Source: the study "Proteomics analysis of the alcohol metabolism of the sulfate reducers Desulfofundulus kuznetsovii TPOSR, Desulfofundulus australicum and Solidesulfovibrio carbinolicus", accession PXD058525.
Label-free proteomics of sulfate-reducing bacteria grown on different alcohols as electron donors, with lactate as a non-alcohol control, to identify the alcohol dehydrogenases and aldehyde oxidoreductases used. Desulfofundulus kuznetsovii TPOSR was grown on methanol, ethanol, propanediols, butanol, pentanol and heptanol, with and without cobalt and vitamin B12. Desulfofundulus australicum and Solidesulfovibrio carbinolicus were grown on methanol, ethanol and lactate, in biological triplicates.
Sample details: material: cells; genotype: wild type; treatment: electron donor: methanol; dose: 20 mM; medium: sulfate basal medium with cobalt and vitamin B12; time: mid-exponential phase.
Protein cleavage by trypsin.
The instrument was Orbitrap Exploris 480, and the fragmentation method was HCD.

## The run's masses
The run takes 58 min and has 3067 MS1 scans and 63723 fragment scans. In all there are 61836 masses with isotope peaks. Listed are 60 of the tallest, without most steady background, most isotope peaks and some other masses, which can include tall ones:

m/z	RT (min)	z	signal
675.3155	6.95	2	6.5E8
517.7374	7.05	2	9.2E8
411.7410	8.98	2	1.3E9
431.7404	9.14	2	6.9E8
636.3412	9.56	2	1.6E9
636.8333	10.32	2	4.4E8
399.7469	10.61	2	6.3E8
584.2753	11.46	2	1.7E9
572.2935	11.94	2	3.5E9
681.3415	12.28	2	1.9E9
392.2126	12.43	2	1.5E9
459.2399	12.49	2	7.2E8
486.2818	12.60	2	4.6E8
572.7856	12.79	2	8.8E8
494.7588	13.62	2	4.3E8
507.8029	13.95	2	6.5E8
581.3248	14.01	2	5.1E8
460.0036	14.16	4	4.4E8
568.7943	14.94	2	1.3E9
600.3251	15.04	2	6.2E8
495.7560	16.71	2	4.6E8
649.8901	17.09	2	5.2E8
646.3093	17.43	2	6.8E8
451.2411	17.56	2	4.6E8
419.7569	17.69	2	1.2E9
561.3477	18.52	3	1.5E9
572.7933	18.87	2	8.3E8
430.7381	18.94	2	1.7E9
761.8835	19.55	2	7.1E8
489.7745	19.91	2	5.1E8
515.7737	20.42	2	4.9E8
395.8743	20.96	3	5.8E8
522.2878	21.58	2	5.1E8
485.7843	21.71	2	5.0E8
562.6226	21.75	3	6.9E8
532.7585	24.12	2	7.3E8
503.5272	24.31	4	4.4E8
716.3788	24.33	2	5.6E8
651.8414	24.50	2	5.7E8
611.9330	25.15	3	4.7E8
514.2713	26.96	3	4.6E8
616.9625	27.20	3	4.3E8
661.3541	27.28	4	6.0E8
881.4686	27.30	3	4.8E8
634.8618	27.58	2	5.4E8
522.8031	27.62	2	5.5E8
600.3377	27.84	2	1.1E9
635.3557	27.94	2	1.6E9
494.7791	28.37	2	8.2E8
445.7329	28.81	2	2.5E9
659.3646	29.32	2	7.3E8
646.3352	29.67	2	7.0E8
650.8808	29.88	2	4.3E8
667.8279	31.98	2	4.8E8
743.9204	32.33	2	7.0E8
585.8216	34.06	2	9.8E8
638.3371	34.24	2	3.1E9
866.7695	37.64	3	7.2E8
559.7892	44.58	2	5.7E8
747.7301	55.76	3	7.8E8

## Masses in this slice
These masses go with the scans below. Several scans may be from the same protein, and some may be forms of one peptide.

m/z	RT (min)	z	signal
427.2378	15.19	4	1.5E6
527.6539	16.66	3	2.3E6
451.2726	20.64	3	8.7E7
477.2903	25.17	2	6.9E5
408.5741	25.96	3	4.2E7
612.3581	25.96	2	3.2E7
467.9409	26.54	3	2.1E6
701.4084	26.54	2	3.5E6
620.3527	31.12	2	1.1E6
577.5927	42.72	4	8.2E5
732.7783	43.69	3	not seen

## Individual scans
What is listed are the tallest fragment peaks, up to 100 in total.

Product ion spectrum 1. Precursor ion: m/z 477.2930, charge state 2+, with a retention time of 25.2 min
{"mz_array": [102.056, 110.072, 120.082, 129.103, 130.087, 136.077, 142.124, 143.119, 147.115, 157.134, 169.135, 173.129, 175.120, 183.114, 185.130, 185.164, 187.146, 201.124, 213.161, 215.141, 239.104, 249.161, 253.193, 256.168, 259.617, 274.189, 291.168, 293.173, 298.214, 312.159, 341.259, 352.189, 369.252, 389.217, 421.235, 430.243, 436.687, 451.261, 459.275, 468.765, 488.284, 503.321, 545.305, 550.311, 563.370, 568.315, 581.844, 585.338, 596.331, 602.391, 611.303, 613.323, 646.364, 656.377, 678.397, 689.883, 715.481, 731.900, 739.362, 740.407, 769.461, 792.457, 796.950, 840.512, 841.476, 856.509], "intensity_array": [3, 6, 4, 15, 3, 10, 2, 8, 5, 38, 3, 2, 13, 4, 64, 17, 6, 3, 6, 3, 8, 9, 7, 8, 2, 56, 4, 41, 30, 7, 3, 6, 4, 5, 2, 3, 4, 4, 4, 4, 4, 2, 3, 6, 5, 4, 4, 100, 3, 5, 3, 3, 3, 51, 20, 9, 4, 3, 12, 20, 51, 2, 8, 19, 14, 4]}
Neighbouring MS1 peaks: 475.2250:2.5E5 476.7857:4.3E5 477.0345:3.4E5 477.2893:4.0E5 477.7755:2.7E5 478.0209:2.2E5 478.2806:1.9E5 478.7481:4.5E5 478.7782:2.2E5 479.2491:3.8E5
Likeliest peptide: LALAPVDVR
Confidence: 99%
Source protein: Heat resistance protein YfdX1 (C3Y92_06055, A0A4P6HIE6, Solidesulfovibrio carbinolicus)
What each peak is: 157.134 [a(2)]; 175.120 [y(1)]; 185.130 [b(2)]; 256.168 [internal ALA]; 274.189 [y(2)]; 293.173 [y(5)^2]; 298.214 [b(3)]; 312.159 [internal PVD]; 341.259 [a(4)]; 369.252 [b(4)]; 389.217 [y(3)]; 488.284 [y(4)]; 568.315 [y(5)-NH3]; 585.338 [y(5)]; 656.377 [y(6)]; 769.461 [y(7)]

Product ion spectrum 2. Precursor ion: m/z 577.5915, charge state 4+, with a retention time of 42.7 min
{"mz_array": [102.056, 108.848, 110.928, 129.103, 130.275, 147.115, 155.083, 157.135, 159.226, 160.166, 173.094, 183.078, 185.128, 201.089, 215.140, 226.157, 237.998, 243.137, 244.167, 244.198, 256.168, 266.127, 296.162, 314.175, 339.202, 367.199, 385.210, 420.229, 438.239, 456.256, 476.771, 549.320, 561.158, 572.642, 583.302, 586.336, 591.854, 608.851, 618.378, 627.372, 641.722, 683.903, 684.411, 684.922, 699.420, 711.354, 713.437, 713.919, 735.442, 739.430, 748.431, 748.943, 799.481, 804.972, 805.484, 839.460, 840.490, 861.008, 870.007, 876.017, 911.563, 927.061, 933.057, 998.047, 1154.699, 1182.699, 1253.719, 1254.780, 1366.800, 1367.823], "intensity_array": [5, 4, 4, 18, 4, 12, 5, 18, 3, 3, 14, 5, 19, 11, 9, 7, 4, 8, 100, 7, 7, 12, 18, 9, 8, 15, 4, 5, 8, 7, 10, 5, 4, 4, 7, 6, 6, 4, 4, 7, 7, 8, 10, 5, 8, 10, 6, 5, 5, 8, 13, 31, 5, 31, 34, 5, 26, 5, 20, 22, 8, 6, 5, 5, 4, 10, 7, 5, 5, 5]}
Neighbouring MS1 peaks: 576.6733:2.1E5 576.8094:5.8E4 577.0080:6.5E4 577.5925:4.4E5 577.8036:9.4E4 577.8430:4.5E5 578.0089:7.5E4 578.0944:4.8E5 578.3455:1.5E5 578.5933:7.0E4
Likeliest peptide: EALAALELASGKLELVLARDPK
Confidence: 99%
Source protein: Heat resistance protein YfdX1 (C3Y92_06055, A0A4P6HIE6, Solidesulfovibrio carbinolicus)
What each peak is: 102.056 [a(1)]; 129.103 [y(1)-H2O]; 147.115 [y(1)]; 157.135 [internal AL-CO]; 173.094 [a(2)]; 183.078 [b(2)-H2O]; 185.128 [internal AL]; 201.089 [b(2)]; 215.140 [internal LE-CO]; 226.157 [y(2)-H2O]; 243.137 [internal LE]; 244.167 [y(2)]; 256.168 [internal ALA]; 296.162 [b(3)-H2O]; 314.175 [b(3)]; 367.199 [b(4)-H2O]; 385.210 [b(4)]; 438.239 [b(5)-H2O]; 456.256 [b(5)]; 586.336 [y(5)]; 641.722 [y(18)^3]; 699.420 [y(6)]; 713.437 [y(13)^2]; 748.943 [y(14)^2]; 804.972 [b(16)^2]; 805.484 [y(15)^2]; 861.008 [y(16)-H2O^2]; 870.007 [y(16)^2]; 911.563 [y(8)]

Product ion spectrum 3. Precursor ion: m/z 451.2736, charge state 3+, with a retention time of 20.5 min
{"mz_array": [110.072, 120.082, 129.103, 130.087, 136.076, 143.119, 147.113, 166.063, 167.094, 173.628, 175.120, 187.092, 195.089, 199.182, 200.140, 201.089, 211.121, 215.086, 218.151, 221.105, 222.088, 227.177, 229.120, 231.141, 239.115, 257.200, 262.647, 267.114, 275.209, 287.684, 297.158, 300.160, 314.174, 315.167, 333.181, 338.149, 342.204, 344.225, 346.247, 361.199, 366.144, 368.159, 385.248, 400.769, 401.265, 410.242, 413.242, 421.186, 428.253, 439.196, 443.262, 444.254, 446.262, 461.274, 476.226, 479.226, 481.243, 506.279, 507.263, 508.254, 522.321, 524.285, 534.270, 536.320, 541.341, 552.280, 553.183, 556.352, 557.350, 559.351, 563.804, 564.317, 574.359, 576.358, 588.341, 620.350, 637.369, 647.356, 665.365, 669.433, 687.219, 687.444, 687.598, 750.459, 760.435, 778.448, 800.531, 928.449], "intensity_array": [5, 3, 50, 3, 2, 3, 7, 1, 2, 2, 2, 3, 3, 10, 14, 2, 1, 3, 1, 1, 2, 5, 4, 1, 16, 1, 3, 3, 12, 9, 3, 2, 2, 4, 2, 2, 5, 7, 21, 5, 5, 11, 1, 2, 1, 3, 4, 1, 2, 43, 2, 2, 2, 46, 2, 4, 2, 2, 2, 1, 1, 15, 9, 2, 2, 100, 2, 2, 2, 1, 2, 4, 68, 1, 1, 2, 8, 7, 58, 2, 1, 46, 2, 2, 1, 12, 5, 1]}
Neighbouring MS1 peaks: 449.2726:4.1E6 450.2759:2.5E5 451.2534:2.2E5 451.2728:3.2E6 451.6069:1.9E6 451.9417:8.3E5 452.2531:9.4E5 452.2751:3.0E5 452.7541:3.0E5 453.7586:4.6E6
Likeliest peptide: THEALILLDAKK
Confidence: 99%
Source protein: Heat resistance protein YfdX1 (C3Y92_06055, A0A4P6HIE6, Solidesulfovibrio carbinolicus)
What each peak is: 110.072 [imm H]; 129.103 [y(1)-H2O]; 130.087 [y(1)-NH3]; 147.113 [y(1)]; 173.628 [y(3)^2]; 199.182 [internal LI-CO]; 200.140 [internal AK]; 201.089 [internal EA]; 211.121 [a(2)]; 221.105 [b(2)-H2O]; 227.177 [internal LI]; 229.120 [internal LD]; 231.141 [y(4)^2]; 239.115 [b(2)]; 257.200 [y(2)-H2O]; 275.209 [y(2)]; 287.684 [y(5)^2]; 314.174 [internal EAL]; 315.167 [internal DAK]; 338.149 [internal HEA]; 342.204 [internal LLD]; 344.225 [y(6)^2]; 346.247 [y(3)]; 368.159 [b(3)]; 400.769 [y(7)^2]; 413.242 [internal LLDA]; 421.186 [b(4)-H2O]; 428.253 [internal LDAK]; 439.196 [b(4)]; 443.262 [y(4)-H2O]; 461.274 [y(4)]; 524.285 [a(5)]; 534.270 [b(5)-H2O]; 552.280 [b(5)]; 556.352 [y(5)-H2O]; 557.350 [y(10)^2]; 574.359 [y(5)]; 637.369 [a(6)]; 647.356 [b(6)-H2O]; 665.365 [b(6)]; 669.433 [y(6)-H2O]; 687.444 [y(6)]; 750.459 [a(7)]; 760.435 [b(7)-H2O]; 778.448 [b(7)]; 800.531 [y(7)]

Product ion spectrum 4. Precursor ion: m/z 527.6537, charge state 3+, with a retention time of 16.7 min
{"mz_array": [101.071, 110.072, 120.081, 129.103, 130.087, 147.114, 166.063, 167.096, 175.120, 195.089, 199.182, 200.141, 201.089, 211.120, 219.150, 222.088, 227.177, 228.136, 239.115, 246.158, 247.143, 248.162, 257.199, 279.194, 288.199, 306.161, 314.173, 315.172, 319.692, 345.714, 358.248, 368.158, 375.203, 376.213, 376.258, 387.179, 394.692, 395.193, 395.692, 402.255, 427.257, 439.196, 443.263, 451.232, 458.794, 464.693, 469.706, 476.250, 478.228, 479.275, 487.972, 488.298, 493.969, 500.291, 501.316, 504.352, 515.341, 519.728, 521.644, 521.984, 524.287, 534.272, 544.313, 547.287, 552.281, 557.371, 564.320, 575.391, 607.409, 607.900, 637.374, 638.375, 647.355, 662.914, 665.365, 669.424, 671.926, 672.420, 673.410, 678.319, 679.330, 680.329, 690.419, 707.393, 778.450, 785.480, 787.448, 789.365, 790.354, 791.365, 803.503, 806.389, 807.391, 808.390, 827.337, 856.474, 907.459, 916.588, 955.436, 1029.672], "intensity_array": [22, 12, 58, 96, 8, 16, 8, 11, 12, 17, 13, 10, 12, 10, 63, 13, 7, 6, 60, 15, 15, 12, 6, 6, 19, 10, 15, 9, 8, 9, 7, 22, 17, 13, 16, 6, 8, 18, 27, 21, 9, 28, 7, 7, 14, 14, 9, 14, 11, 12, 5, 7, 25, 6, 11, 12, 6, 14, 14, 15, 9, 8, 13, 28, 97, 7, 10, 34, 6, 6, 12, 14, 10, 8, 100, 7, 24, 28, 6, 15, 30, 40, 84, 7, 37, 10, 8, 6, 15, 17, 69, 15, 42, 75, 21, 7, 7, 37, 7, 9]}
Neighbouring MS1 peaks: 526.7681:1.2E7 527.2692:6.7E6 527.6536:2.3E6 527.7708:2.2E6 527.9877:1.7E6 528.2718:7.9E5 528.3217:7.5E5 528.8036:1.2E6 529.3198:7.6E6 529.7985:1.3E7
Compared with scan 3, the neutral mass is about 229.14 Da heavier. Recurring here: scan 3's b(2), b(3), b(4), b(5), b(6), b(7) and y(1). Moved by the same mass, divided by the ion's charge: scan 3's y(2) to 504.352 (y(4) here), y(3) to 575.391 (y(5) here), y(3)^2 to 288.199 (y(5)^2 here), y(4) to 690.419 (y(6) here), y(4)^2 to 345.714 (y(6)^2 here).
Likeliest peptide: THEALILLDAKKTK
Confidence: 99%
Source protein: Heat resistance protein YfdX1 (C3Y92_06055, A0A4P6HIE6, Solidesulfovibrio carbinolicus)
What each peak is: 110.072 [imm H]; 129.103 [y(1)-H2O]; 130.087 [y(1)-NH3]; 147.114 [y(1)]; 199.182 [internal LI-CO]; 200.141 [internal AK]; 201.089 [internal EA]; 211.120 [a(2)]; 227.177 [internal LI]; 239.115 [b(2)]; 248.162 [y(2)]; 257.199 [internal KK]; 279.194 [y(5)-H2O^2]; 288.199 [y(5)^2]; 314.173 [internal EAL]; 345.714 [y(6)^2]; 358.248 [y(3)-H2O]; 368.158 [b(3)]; 376.258 [y(3)]; 402.255 [y(7)^2]; 427.257 [internal EALI]; 439.196 [b(4)]; 443.263 [internal DAKK]; 451.232 [internal HEAL]; 458.794 [y(8)^2]; 493.969 [y(13)^3]; 504.352 [y(4)]; 515.341 [y(9)^2]; 524.287 [a(5)]; 534.272 [b(5)-H2O]; 552.281 [b(5)]; 575.391 [y(5)]; 637.374 [a(6)]; 647.355 [b(6)-H2O]; 662.914 [y(12)-H2O^2]; 665.365 [b(6)]; 671.926 [y(12)^2]; 690.419 [y(6)]; 778.450 [b(7)]; 803.503 [y(7)]; 916.588 [y(8)]; 1029.672 [y(9)]
Probable co-eluting peptide: FVQMATEAR [z=2] - 175.120 [y(1)]; 246.158 [y(2)]; 247.143 [b(2)]; 375.203 [b(3)]; 476.250 [y(4)]; 547.287 [y(5)]; 806.389 [y(7)]

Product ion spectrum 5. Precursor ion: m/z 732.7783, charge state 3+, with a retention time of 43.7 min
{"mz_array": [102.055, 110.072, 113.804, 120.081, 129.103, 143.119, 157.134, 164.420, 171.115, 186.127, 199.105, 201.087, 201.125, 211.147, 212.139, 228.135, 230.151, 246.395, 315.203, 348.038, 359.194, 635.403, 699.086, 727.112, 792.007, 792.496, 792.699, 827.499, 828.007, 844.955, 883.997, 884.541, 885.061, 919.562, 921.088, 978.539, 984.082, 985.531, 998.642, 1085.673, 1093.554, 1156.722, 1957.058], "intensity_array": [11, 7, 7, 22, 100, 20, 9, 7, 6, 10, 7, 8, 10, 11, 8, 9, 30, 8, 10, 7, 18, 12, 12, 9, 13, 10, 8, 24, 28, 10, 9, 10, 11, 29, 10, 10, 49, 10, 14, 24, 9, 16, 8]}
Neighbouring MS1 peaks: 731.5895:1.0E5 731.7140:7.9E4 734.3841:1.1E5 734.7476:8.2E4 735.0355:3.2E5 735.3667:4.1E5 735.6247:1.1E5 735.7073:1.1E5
Likeliest peptide: TKEALAALELASGKLELVLAR
Confidence: 90%
Source protein: Heat resistance protein YfdX1 (C3Y92_06055, A0A4P6HIE6, Solidesulfovibrio carbinolicus)
What each peak is: 102.055 [imm E]; 212.139 [b(2)-H2O]; 230.151 [b(2)]; 359.194 [b(3)]; 635.403 [y(12)^2]; 699.086 [y(20)^3]; 827.499 [y(16)^2]; 828.007 [y(16)^2 isotope]; 919.562 [y(18)^2]; 984.082 [y(19)^2]; 998.642 [y(9)]; 1085.673 [y(10)]; 1156.722 [y(11)]

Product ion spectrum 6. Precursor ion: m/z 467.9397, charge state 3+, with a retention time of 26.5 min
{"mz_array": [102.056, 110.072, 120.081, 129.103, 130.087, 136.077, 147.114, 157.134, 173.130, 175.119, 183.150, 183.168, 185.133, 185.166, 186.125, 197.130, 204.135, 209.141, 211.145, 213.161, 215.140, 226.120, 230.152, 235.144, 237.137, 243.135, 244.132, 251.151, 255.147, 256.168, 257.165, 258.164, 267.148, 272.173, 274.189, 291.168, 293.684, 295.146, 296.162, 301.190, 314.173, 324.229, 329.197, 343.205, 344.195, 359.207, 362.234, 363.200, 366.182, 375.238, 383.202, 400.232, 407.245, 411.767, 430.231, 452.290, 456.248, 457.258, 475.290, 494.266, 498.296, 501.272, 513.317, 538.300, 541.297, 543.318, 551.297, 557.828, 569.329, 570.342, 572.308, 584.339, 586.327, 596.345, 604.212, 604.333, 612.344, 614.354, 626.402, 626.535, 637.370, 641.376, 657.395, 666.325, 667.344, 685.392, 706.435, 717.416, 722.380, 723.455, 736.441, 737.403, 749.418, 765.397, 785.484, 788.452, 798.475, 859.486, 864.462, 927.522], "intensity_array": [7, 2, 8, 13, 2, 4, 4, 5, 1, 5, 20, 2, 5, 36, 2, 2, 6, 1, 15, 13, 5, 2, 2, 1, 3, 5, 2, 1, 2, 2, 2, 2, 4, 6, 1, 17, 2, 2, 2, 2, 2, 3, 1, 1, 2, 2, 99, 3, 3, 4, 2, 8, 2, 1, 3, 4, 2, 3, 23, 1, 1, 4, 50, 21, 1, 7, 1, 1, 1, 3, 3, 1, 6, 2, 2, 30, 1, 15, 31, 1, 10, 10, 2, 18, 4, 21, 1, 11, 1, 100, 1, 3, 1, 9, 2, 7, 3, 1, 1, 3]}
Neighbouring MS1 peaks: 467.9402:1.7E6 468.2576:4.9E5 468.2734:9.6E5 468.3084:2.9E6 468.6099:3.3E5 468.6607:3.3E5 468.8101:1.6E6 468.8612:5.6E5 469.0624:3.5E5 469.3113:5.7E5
Likeliest peptide: TKEALAALELASGK
Confidence: 99%
Source protein: Heat resistance protein YfdX1 (C3Y92_06055, A0A4P6HIE6, Solidesulfovibrio carbinolicus)
What each peak is: 102.056 [imm E]; 129.103 [y(1)-H2O]; 130.087 [y(1)-NH3]; 147.114 [y(1)]; 186.125 [y(2)-H2O]; 204.135 [y(2)]; 230.152 [b(2)]; 256.168 [internal ALA]; 291.168 [y(3)]; 296.162 [internal EAL-H2O]; 314.173 [internal EAL]; 344.195 [y(4)-H2O]; 430.231 [b(4)]; 475.290 [y(5)]; 543.318 [b(5)]; 586.327 [y(6)-H2O]; 596.345 [b(6)-H2O]; 604.333 [y(6)]; 614.354 [b(6)]; 657.395 [a(7)]; 685.392 [b(7)]; 717.416 [y(7)]; 788.452 [y(8)]; 798.475 [b(8)]; 859.486 [y(9)]; 927.522 [b(9)]
Probable co-eluting peptide: HVGLSGDVVYTVR [z=3] - 175.119 [y(1)]; 237.137 [b(2)]; 274.189 [y(2)]; 375.238 [y(3)]; 407.245 [b(4)]; 538.300 [y(4)]; 551.297 [b(6)]; 637.370 [y(5)]; 666.325 [b(7)]; 736.441 [y(6)]; 765.397 [b(8)]; 864.462 [b(9)]

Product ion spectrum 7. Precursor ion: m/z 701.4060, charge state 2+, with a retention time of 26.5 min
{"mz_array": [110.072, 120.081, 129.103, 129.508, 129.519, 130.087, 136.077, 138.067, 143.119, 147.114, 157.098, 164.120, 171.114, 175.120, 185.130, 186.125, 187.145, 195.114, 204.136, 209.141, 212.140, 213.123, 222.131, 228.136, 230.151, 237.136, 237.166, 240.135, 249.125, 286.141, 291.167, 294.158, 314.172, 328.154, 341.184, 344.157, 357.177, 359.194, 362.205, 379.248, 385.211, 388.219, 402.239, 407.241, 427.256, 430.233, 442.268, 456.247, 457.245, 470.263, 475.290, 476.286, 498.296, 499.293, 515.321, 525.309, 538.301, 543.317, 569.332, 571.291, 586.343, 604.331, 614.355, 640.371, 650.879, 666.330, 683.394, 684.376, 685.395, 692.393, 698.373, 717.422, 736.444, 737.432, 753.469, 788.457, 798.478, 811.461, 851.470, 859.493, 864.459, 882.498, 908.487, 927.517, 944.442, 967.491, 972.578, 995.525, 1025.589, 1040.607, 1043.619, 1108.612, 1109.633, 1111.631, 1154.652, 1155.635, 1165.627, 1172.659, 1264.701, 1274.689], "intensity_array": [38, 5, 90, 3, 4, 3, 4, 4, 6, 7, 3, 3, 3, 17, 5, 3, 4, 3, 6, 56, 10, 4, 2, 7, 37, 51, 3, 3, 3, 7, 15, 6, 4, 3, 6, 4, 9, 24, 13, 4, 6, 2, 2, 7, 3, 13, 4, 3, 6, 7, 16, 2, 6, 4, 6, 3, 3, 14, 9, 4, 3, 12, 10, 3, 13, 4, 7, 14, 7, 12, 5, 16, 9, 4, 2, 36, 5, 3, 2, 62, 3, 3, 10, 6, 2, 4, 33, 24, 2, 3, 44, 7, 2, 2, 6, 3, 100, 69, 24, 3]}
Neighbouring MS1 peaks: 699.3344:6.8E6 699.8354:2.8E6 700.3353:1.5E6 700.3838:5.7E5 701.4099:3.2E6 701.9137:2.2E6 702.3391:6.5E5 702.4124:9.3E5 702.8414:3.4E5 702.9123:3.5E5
Same neutral mass as scan 6, in a different charge state and at about the same time. Shared peaks include scan 6's y(1), y(2), y(3), y(5), y(6), y(7), y(8) and y(9).
Likeliest peptide: TKEALAALELASGK
Confidence: 99%
Source protein: Heat resistance protein YfdX1 (C3Y92_06055, A0A4P6HIE6, Solidesulfovibrio carbinolicus)
What each peak is: 129.103 [y(1)-H2O]; 130.087 [y(1)-NH3]; 147.114 [y(1)]; 185.130 [internal AL]; 186.125 [y(2)-H2O]; 204.136 [y(2)]; 212.140 [b(2)-H2O]; 213.123 [b(2)-NH3]; 230.151 [b(2)]; 291.167 [y(3)]; 314.172 [internal EAL]; 341.184 [b(3)-H2O]; 359.194 [b(3)]; 362.205 [y(4)]; 385.211 [internal EALA]; 402.239 [a(4)]; 427.256 [internal ALEL]; 430.233 [b(4)]; 442.268 [internal KEAL]; 475.290 [y(5)]; 515.321 [a(5)]; 525.309 [b(5)-H2O]; 543.317 [b(5)]; 604.331 [y(6)]; 614.355 [b(6)]; 650.879 [y(13)^2]; 685.395 [b(7)]; 692.393 [precursor-H2O^2]; 717.422 [y(7)]; 788.457 [y(8)]; 798.478 [b(8)]; 859.493 [y(9)]; 927.517 [b(9)]; 972.578 [y(10)]; 1040.607 [b(10)]; 1043.619 [y(11)]; 1111.631 [b(11)]; 1154.652 [y(12)-H2O]; 1155.635 [y(12)-NH3]; 1172.659 [y(12)]
Probable co-eluting peptide: HVGLSGDVVYTVR [z=2] - 175.120 [y(1)]; 237.136 [b(2)]; 294.158 [b(3)]; 407.241 [b(4)]; 538.301 [y(4)]; 736.444 [y(6)]; 851.470 [y(7)]; 864.459 [b(9)]; 908.487 [y(8)]; 995.525 [y(9)]; 1108.612 [y(10)]; 1165.627 [y(11)]; 1264.701 [y(12)]

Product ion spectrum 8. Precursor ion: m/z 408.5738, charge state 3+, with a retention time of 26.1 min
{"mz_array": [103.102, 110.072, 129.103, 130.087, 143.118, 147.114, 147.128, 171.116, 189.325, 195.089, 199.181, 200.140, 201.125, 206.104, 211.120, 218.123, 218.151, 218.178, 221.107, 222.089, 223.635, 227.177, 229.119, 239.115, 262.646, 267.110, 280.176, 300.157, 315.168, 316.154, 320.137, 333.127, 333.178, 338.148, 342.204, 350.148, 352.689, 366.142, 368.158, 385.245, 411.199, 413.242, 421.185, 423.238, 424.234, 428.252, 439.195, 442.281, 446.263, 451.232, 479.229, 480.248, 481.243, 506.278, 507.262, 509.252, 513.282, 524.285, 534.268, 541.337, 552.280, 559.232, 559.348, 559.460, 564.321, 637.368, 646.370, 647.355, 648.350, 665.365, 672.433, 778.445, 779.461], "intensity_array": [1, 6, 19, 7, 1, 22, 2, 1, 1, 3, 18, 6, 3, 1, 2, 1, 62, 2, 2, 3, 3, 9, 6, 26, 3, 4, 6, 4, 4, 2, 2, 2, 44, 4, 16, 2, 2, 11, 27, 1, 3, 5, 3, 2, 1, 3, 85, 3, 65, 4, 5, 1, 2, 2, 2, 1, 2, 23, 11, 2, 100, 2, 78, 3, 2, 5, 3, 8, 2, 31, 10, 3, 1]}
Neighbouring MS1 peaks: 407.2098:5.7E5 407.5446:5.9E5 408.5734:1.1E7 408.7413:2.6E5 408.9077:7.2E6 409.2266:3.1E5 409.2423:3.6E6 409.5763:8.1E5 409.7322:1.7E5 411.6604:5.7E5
Compared with scan 3, the neutral mass is about 128.10 Da lighter. Shared peaks include that scan's b(2), b(3), b(4), b(5), b(6), b(7) and y(1). Shifted by that mass, divided by the ion's charge: that scan's y(3) to 218.151 (y(2) here), y(4) to 333.178 (y(3) here), y(5) to 446.263 (y(4) here), y(5)^2 to 223.635 (y(4)^2 here), y(6) to 559.348 (y(5) here).
Likeliest peptide: THEALILLDAK
Confidence: 99%
Source protein: Heat resistance protein YfdX1 (C3Y92_06055, A0A4P6HIE6, Solidesulfovibrio carbinolicus)
What each peak is: 110.072 [imm H]; 129.103 [y(1)-H2O]; 130.087 [y(1)-NH3]; 147.114 [y(1)]; 199.181 [internal LI-CO]; 200.140 [y(2)-H2O]; 201.125 [y(2)-NH3]; 211.120 [a(2)]; 218.151 [y(2)]; 221.107 [b(2)-H2O]; 223.635 [y(4)^2]; 227.177 [internal LI]; 229.119 [internal LD]; 239.115 [b(2)]; 267.110 [internal HE]; 280.176 [y(5)^2]; 300.157 [internal LDA]; 315.168 [y(3)-H2O]; 316.154 [y(3)-NH3]; 320.137 [internal HEA-H2O]; 333.178 [y(3)]; 338.148 [internal HEA]; 342.204 [internal LLD]; 350.148 [b(3)-H2O]; 368.158 [b(3)]; 411.199 [a(4)]; 413.242 [internal LLDA]; 421.185 [b(4)-H2O]; 428.252 [y(4)-H2O]; 439.195 [b(4)]; 446.263 [y(4)]; 451.232 [internal HEAL]; 524.285 [a(5)]; 534.268 [b(5)-H2O]; 541.337 [y(5)-H2O]; 552.280 [b(5)]; 559.348 [y(5)]; 637.368 [a(6)]; 647.355 [b(6)-H2O]; 665.365 [b(6)]; 672.433 [y(6)]; 778.445 [b(7)]

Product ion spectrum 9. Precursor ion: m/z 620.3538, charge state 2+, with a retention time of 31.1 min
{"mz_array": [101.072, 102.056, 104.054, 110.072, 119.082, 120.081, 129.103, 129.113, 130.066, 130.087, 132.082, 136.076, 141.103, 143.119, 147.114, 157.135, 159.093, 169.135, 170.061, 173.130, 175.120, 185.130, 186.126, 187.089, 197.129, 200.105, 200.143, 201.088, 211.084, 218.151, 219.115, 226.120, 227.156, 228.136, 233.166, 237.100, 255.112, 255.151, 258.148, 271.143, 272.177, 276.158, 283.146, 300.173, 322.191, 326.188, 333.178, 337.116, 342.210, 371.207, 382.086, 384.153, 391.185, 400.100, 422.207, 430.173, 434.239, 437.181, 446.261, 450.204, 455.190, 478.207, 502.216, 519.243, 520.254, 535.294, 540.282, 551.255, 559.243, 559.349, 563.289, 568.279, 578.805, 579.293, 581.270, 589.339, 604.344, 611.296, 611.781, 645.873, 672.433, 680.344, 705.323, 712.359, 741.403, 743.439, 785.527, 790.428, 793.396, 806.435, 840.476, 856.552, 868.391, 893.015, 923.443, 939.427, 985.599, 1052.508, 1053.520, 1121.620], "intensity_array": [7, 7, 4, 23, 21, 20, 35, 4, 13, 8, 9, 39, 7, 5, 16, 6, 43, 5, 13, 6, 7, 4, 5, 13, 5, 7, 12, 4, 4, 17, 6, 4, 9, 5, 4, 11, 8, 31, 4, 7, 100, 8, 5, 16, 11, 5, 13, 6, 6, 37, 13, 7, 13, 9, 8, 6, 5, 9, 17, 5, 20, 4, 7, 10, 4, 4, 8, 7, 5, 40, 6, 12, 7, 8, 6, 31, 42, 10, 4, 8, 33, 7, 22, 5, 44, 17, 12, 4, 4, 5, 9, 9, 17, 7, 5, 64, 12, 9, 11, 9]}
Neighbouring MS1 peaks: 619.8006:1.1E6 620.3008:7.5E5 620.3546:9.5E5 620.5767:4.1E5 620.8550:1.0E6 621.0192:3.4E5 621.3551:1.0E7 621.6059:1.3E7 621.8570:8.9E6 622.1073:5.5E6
Compared with scan 8, this peptide measures about 15.99 Da heavier. Shared peaks include scan 8's y(1), y(2), y(3), y(4), y(5) and y(6). Shifted by that mass: that scan's b(2) to 255.112, b(3) to 384.153, b(4) to 455.190, b(5) to 568.279.
Likeliest peptide: TH[Oxidation]EALILLDAK
Confidence: 75%
Source protein: Heat resistance protein YfdX1 (C3Y92_06055, A0A4P6HIE6, Solidesulfovibrio carbinolicus), if the peptide is right
What each peak is: 102.056 [imm E]; 110.072 [imm H]; 129.103 [y(1)-H2O]; 130.087 [y(1)-NH3]; 147.114 [y(1)]; 218.151 [y(2)]; 237.100 [b(2)-H2O]; 255.112 [b(2)]; 333.178 [y(3)]; 384.153 [b(3)]; 437.181 [b(4)-H2O]; 446.261 [y(4)]; 455.190 [b(4)]; 540.282 [a(5)]; 559.349 [y(5)]; 568.279 [b(5)]; 672.433 [y(6)]; 785.527 [y(7)]; 856.552 [y(8)]; 985.599 [y(9)]; 1121.620 [y(10)-NH3]

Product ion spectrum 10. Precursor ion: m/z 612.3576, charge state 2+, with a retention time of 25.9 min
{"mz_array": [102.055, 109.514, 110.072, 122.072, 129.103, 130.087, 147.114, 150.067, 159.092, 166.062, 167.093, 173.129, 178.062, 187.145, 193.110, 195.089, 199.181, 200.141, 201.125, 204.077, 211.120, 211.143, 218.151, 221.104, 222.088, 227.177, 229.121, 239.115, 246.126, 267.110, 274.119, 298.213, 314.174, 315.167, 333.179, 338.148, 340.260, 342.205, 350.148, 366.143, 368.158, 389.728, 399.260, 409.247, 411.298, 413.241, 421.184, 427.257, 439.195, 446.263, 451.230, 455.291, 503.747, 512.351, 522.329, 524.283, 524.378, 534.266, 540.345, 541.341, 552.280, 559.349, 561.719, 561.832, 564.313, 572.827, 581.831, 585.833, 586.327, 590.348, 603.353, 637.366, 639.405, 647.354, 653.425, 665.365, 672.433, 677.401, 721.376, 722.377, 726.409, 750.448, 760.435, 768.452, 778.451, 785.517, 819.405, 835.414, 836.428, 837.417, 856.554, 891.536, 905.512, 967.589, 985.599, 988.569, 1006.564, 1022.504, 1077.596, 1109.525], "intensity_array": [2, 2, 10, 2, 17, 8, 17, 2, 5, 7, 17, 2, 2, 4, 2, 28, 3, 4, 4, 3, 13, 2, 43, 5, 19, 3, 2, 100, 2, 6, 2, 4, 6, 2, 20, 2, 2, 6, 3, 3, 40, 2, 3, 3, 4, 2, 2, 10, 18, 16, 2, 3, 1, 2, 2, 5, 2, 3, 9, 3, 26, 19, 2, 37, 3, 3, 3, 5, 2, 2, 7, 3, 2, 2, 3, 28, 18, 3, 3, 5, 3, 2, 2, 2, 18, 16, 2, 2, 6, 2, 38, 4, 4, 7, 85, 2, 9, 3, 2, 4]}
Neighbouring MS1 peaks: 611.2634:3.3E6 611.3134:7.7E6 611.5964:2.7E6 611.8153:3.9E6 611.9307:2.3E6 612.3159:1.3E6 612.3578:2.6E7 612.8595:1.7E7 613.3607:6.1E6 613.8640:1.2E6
The same neutral mass as scan 8, in a different charge state and at about the same time. Shared peaks include scan 8's b(6), b(7), y(1), y(2), y(3), y(4), y(5) and y(6).
Likeliest peptide: THEALILLDAK
Confidence: 99%
Source protein: Heat resistance protein YfdX1 (C3Y92_06055, A0A4P6HIE6, Solidesulfovibrio carbinolicus)
What each peak is: 102.055 [imm E]; 110.072 [imm H]; 129.103 [y(1)-H2O]; 130.087 [y(1)-NH3]; 147.114 [y(1)]; 199.181 [internal LI-CO]; 200.141 [y(2)-H2O]; 201.125 [y(2)-NH3]; 211.120 [a(2)]; 218.151 [y(2)]; 221.104 [b(2)-H2O]; 227.177 [internal LI]; 229.121 [internal LD]; 239.115 [b(2)]; 267.110 [internal HE]; 298.213 [internal ALI]; 314.174 [internal EAL]; 315.167 [y(3)-H2O]; 333.179 [y(3)]; 338.148 [internal HEA]; 340.260 [internal LIL]; 342.205 [internal LLD]; 350.148 [b(3)-H2O]; 368.158 [b(3)]; 389.728 [b(7)^2]; 411.298 [internal ALIL]; 413.241 [internal LLDA]; 421.184 [b(4)-H2O]; 427.257 [internal EALI]; 439.195 [b(4)]; 446.263 [y(4)]; 451.230 [internal HEAL]; 455.291 [internal ILLD]; 524.283 [a(5)]; 534.266 [b(5)-H2O]; 541.341 [y(5)-H2O]; 552.280 [b(5)]; 559.349 [y(5)]; 561.832 [y(10)^2]; 603.353 [precursor-H2O^2]; 637.366 [a(6)]; 647.354 [b(6)-H2O]; 665.365 [b(6)]; 672.433 [y(6)]; 760.435 [b(7)-H2O]; 778.451 [b(7)]; 785.517 [y(7)]; 856.554 [y(8)]; 891.536 [b(8)]; 967.589 [y(9)-H2O]; 985.599 [y(9)]; 1006.564 [b(9)]; 1077.596 [b(10)]

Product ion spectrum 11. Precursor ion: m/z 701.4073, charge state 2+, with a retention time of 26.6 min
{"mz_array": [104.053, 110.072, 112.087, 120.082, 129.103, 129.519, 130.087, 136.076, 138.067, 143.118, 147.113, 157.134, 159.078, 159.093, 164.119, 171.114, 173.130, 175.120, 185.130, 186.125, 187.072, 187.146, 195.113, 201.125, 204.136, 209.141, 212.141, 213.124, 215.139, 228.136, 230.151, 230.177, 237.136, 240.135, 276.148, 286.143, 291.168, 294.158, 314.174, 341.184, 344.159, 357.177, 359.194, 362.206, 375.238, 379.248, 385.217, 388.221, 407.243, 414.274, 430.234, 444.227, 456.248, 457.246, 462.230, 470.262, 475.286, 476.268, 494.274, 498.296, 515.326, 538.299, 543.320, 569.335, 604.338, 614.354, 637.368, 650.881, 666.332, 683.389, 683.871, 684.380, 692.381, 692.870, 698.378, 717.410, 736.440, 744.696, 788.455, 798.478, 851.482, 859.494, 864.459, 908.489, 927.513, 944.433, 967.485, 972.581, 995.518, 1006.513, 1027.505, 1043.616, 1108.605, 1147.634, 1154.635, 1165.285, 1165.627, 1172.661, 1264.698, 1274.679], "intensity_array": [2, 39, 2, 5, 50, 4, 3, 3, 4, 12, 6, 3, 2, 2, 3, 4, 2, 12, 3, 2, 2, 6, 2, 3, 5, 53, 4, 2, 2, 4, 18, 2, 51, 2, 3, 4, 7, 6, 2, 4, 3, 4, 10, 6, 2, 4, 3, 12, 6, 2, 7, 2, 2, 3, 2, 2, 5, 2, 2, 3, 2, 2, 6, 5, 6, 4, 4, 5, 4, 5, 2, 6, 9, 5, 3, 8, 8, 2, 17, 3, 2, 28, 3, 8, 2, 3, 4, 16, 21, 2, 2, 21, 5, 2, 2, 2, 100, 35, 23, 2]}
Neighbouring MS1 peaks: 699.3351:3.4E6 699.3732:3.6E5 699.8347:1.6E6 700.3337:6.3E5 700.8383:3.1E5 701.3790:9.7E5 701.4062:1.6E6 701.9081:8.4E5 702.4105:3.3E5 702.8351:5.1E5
The same precursor as scan 7 and at about the same time. The peaks in common include scan 7's y(6), y(7), y(8), y(9), y(10), y(11), y(12) and y(13)^2.
Likeliest peptide: TKEALAALELASGK
Confidence: 99%
Source protein: Heat resistance protein YfdX1 (C3Y92_06055, A0A4P6HIE6, Solidesulfovibrio carbinolicus)
What each peak is: 129.103 [y(1)-H2O]; 130.087 [y(1)-NH3]; 147.113 [y(1)]; 186.125 [y(2)-H2O]; 204.136 [y(2)]; 212.141 [b(2)-H2O]; 213.124 [b(2)-NH3]; 230.151 [b(2)]; 291.168 [y(3)]; 314.174 [internal EAL]; 341.184 [b(3)-H2O]; 359.194 [b(3)]; 362.206 [y(4)]; 430.234 [b(4)]; 475.286 [y(5)]; 515.326 [a(5)]; 543.320 [b(5)]; 604.338 [y(6)]; 614.354 [b(6)]; 650.881 [y(13)^2]; 717.410 [y(7)]; 788.455 [y(8)]; 798.478 [b(8)]; 859.494 [y(9)]; 927.513 [b(9)]; 972.581 [y(10)]; 1043.616 [y(11)]; 1154.635 [y(12)-H2O]; 1172.661 [y(12)]
Probable co-eluting peptide: HVGLSGDVVYTVR [z=2] - 175.120 [y(1)]; 237.136 [b(2)]; 294.158 [b(3)]; 375.238 [y(3)]; 407.243 [b(4)]; 494.274 [b(5)]; 538.299 [y(4)]; 637.368 [y(5)]; 736.440 [y(6)]; 864.459 [b(9)]; 908.489 [y(8)]; 995.518 [y(9)]; 1108.605 [y(10)]; 1165.627 [y(11)]; 1264.698 [y(12)]

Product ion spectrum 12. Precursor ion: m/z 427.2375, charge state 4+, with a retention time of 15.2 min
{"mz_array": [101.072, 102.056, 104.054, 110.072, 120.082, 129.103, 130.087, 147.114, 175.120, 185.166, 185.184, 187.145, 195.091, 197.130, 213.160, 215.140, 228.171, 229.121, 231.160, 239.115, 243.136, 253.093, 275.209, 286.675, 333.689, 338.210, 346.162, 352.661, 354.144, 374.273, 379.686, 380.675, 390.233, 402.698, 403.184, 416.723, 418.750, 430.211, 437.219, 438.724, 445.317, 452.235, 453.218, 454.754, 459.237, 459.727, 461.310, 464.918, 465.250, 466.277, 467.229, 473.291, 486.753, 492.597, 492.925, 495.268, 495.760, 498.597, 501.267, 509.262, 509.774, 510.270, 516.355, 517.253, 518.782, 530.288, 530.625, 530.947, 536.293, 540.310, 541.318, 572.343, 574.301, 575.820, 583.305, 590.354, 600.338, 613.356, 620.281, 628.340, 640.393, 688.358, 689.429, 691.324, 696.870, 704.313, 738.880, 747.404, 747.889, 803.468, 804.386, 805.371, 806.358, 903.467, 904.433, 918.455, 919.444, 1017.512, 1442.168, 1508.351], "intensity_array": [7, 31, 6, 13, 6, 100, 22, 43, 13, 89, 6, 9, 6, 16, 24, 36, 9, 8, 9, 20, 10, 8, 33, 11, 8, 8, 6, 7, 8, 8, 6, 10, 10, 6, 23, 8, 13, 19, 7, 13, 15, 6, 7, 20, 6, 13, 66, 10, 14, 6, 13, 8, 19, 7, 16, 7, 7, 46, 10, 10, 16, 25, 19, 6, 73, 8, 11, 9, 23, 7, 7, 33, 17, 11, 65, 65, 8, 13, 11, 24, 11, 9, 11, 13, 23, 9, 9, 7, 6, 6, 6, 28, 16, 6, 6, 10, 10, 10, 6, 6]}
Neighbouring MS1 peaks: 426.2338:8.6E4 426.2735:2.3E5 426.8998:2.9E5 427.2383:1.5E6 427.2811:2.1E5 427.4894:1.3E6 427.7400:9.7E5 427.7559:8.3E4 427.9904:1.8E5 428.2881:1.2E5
Likeliest peptide: VITHDIH[Oxidation]ANVESVKK
Confidence: 65%
Source protein: Heat resistance protein YfdX1 (C3Y92_06055, A0A4P6HIE6, Solidesulfovibrio carbinolicus), if the peptide is right
What each peak is: 102.056 [imm E]; 110.072 [imm H]; 129.103 [y(1)-H2O]; 130.087 [y(1)-NH3]; 147.114 [y(1)]; 185.166 [a(2)]; 213.160 [b(2)]; 231.160 [y(4)^2]; 275.209 [y(2)]; 286.675 [y(5)-H2O^2]; 354.144 [internal THD]; 374.273 [y(3)]; 416.723 [b(7)^2]; 452.235 [b(8)^2]; 461.310 [y(4)]; 464.918 [y(12)^3]; 465.250 [y(12)^3 isotope]; 467.229 [internal ITHD]; 498.597 [y(13)^3]; 509.262 [b(9)^2]; 536.293 [y(14)^3]; 572.343 [y(5)-H2O]; 590.354 [y(5)]; 628.340 [y(11)^2]; 688.358 [y(12)-NH3^2]; 689.429 [y(6)]; 696.870 [y(12)^2]; 738.880 [y(13)-NH3^2]; 747.404 [y(13)^2]; 803.468 [y(7)]; 903.467 [b(8)]; 1017.512 [b(9)]

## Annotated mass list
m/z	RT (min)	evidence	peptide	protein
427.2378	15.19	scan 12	VITHDIH[Oxidation]ANVESVKK (uncertain)	Heat resistance protein YfdX1 (A0A4P6HIE6), if the peptide is right
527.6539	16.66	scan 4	THEALILLDAKKTK	Heat resistance protein YfdX1 (A0A4P6HIE6)
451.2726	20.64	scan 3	THEALILLDAKK	Heat resistance protein YfdX1 (A0A4P6HIE6)
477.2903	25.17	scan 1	LALAPVDVR	Heat resistance protein YfdX1 (A0A4P6HIE6)
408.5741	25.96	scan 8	THEALILLDAK	Heat resistance protein YfdX1 (A0A4P6HIE6)
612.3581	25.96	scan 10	THEALILLDAK	Heat resistance protein YfdX1 (A0A4P6HIE6)
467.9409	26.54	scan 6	TKEALAALELASGK	Heat resistance protein YfdX1 (A0A4P6HIE6)
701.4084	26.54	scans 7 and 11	TKEALAALELASGK	Heat resistance protein YfdX1 (A0A4P6HIE6)
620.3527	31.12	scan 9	TH[Oxidation]EALILLDAK (uncertain)	Heat resistance protein YfdX1 (A0A4P6HIE6), if the peptide is right
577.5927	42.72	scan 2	EALAALELASGKLELVLARDPK	Heat resistance protein YfdX1 (A0A4P6HIE6)
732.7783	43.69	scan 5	TKEALAALELASGKLELVLAR	Heat resistance protein YfdX1 (A0A4P6HIE6)

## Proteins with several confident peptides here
- Scans 1, 2, 3, 4, 5, 6, 7, 8, 10 and 11: 7 peptides of Heat resistance protein YfdX1 (C3Y92_06055, A0A4P6HIE6, Solidesulfovibrio carbinolicus). These scans cover residues 77-121 of its 304 residues. Scans 9 and 12 may belong here too.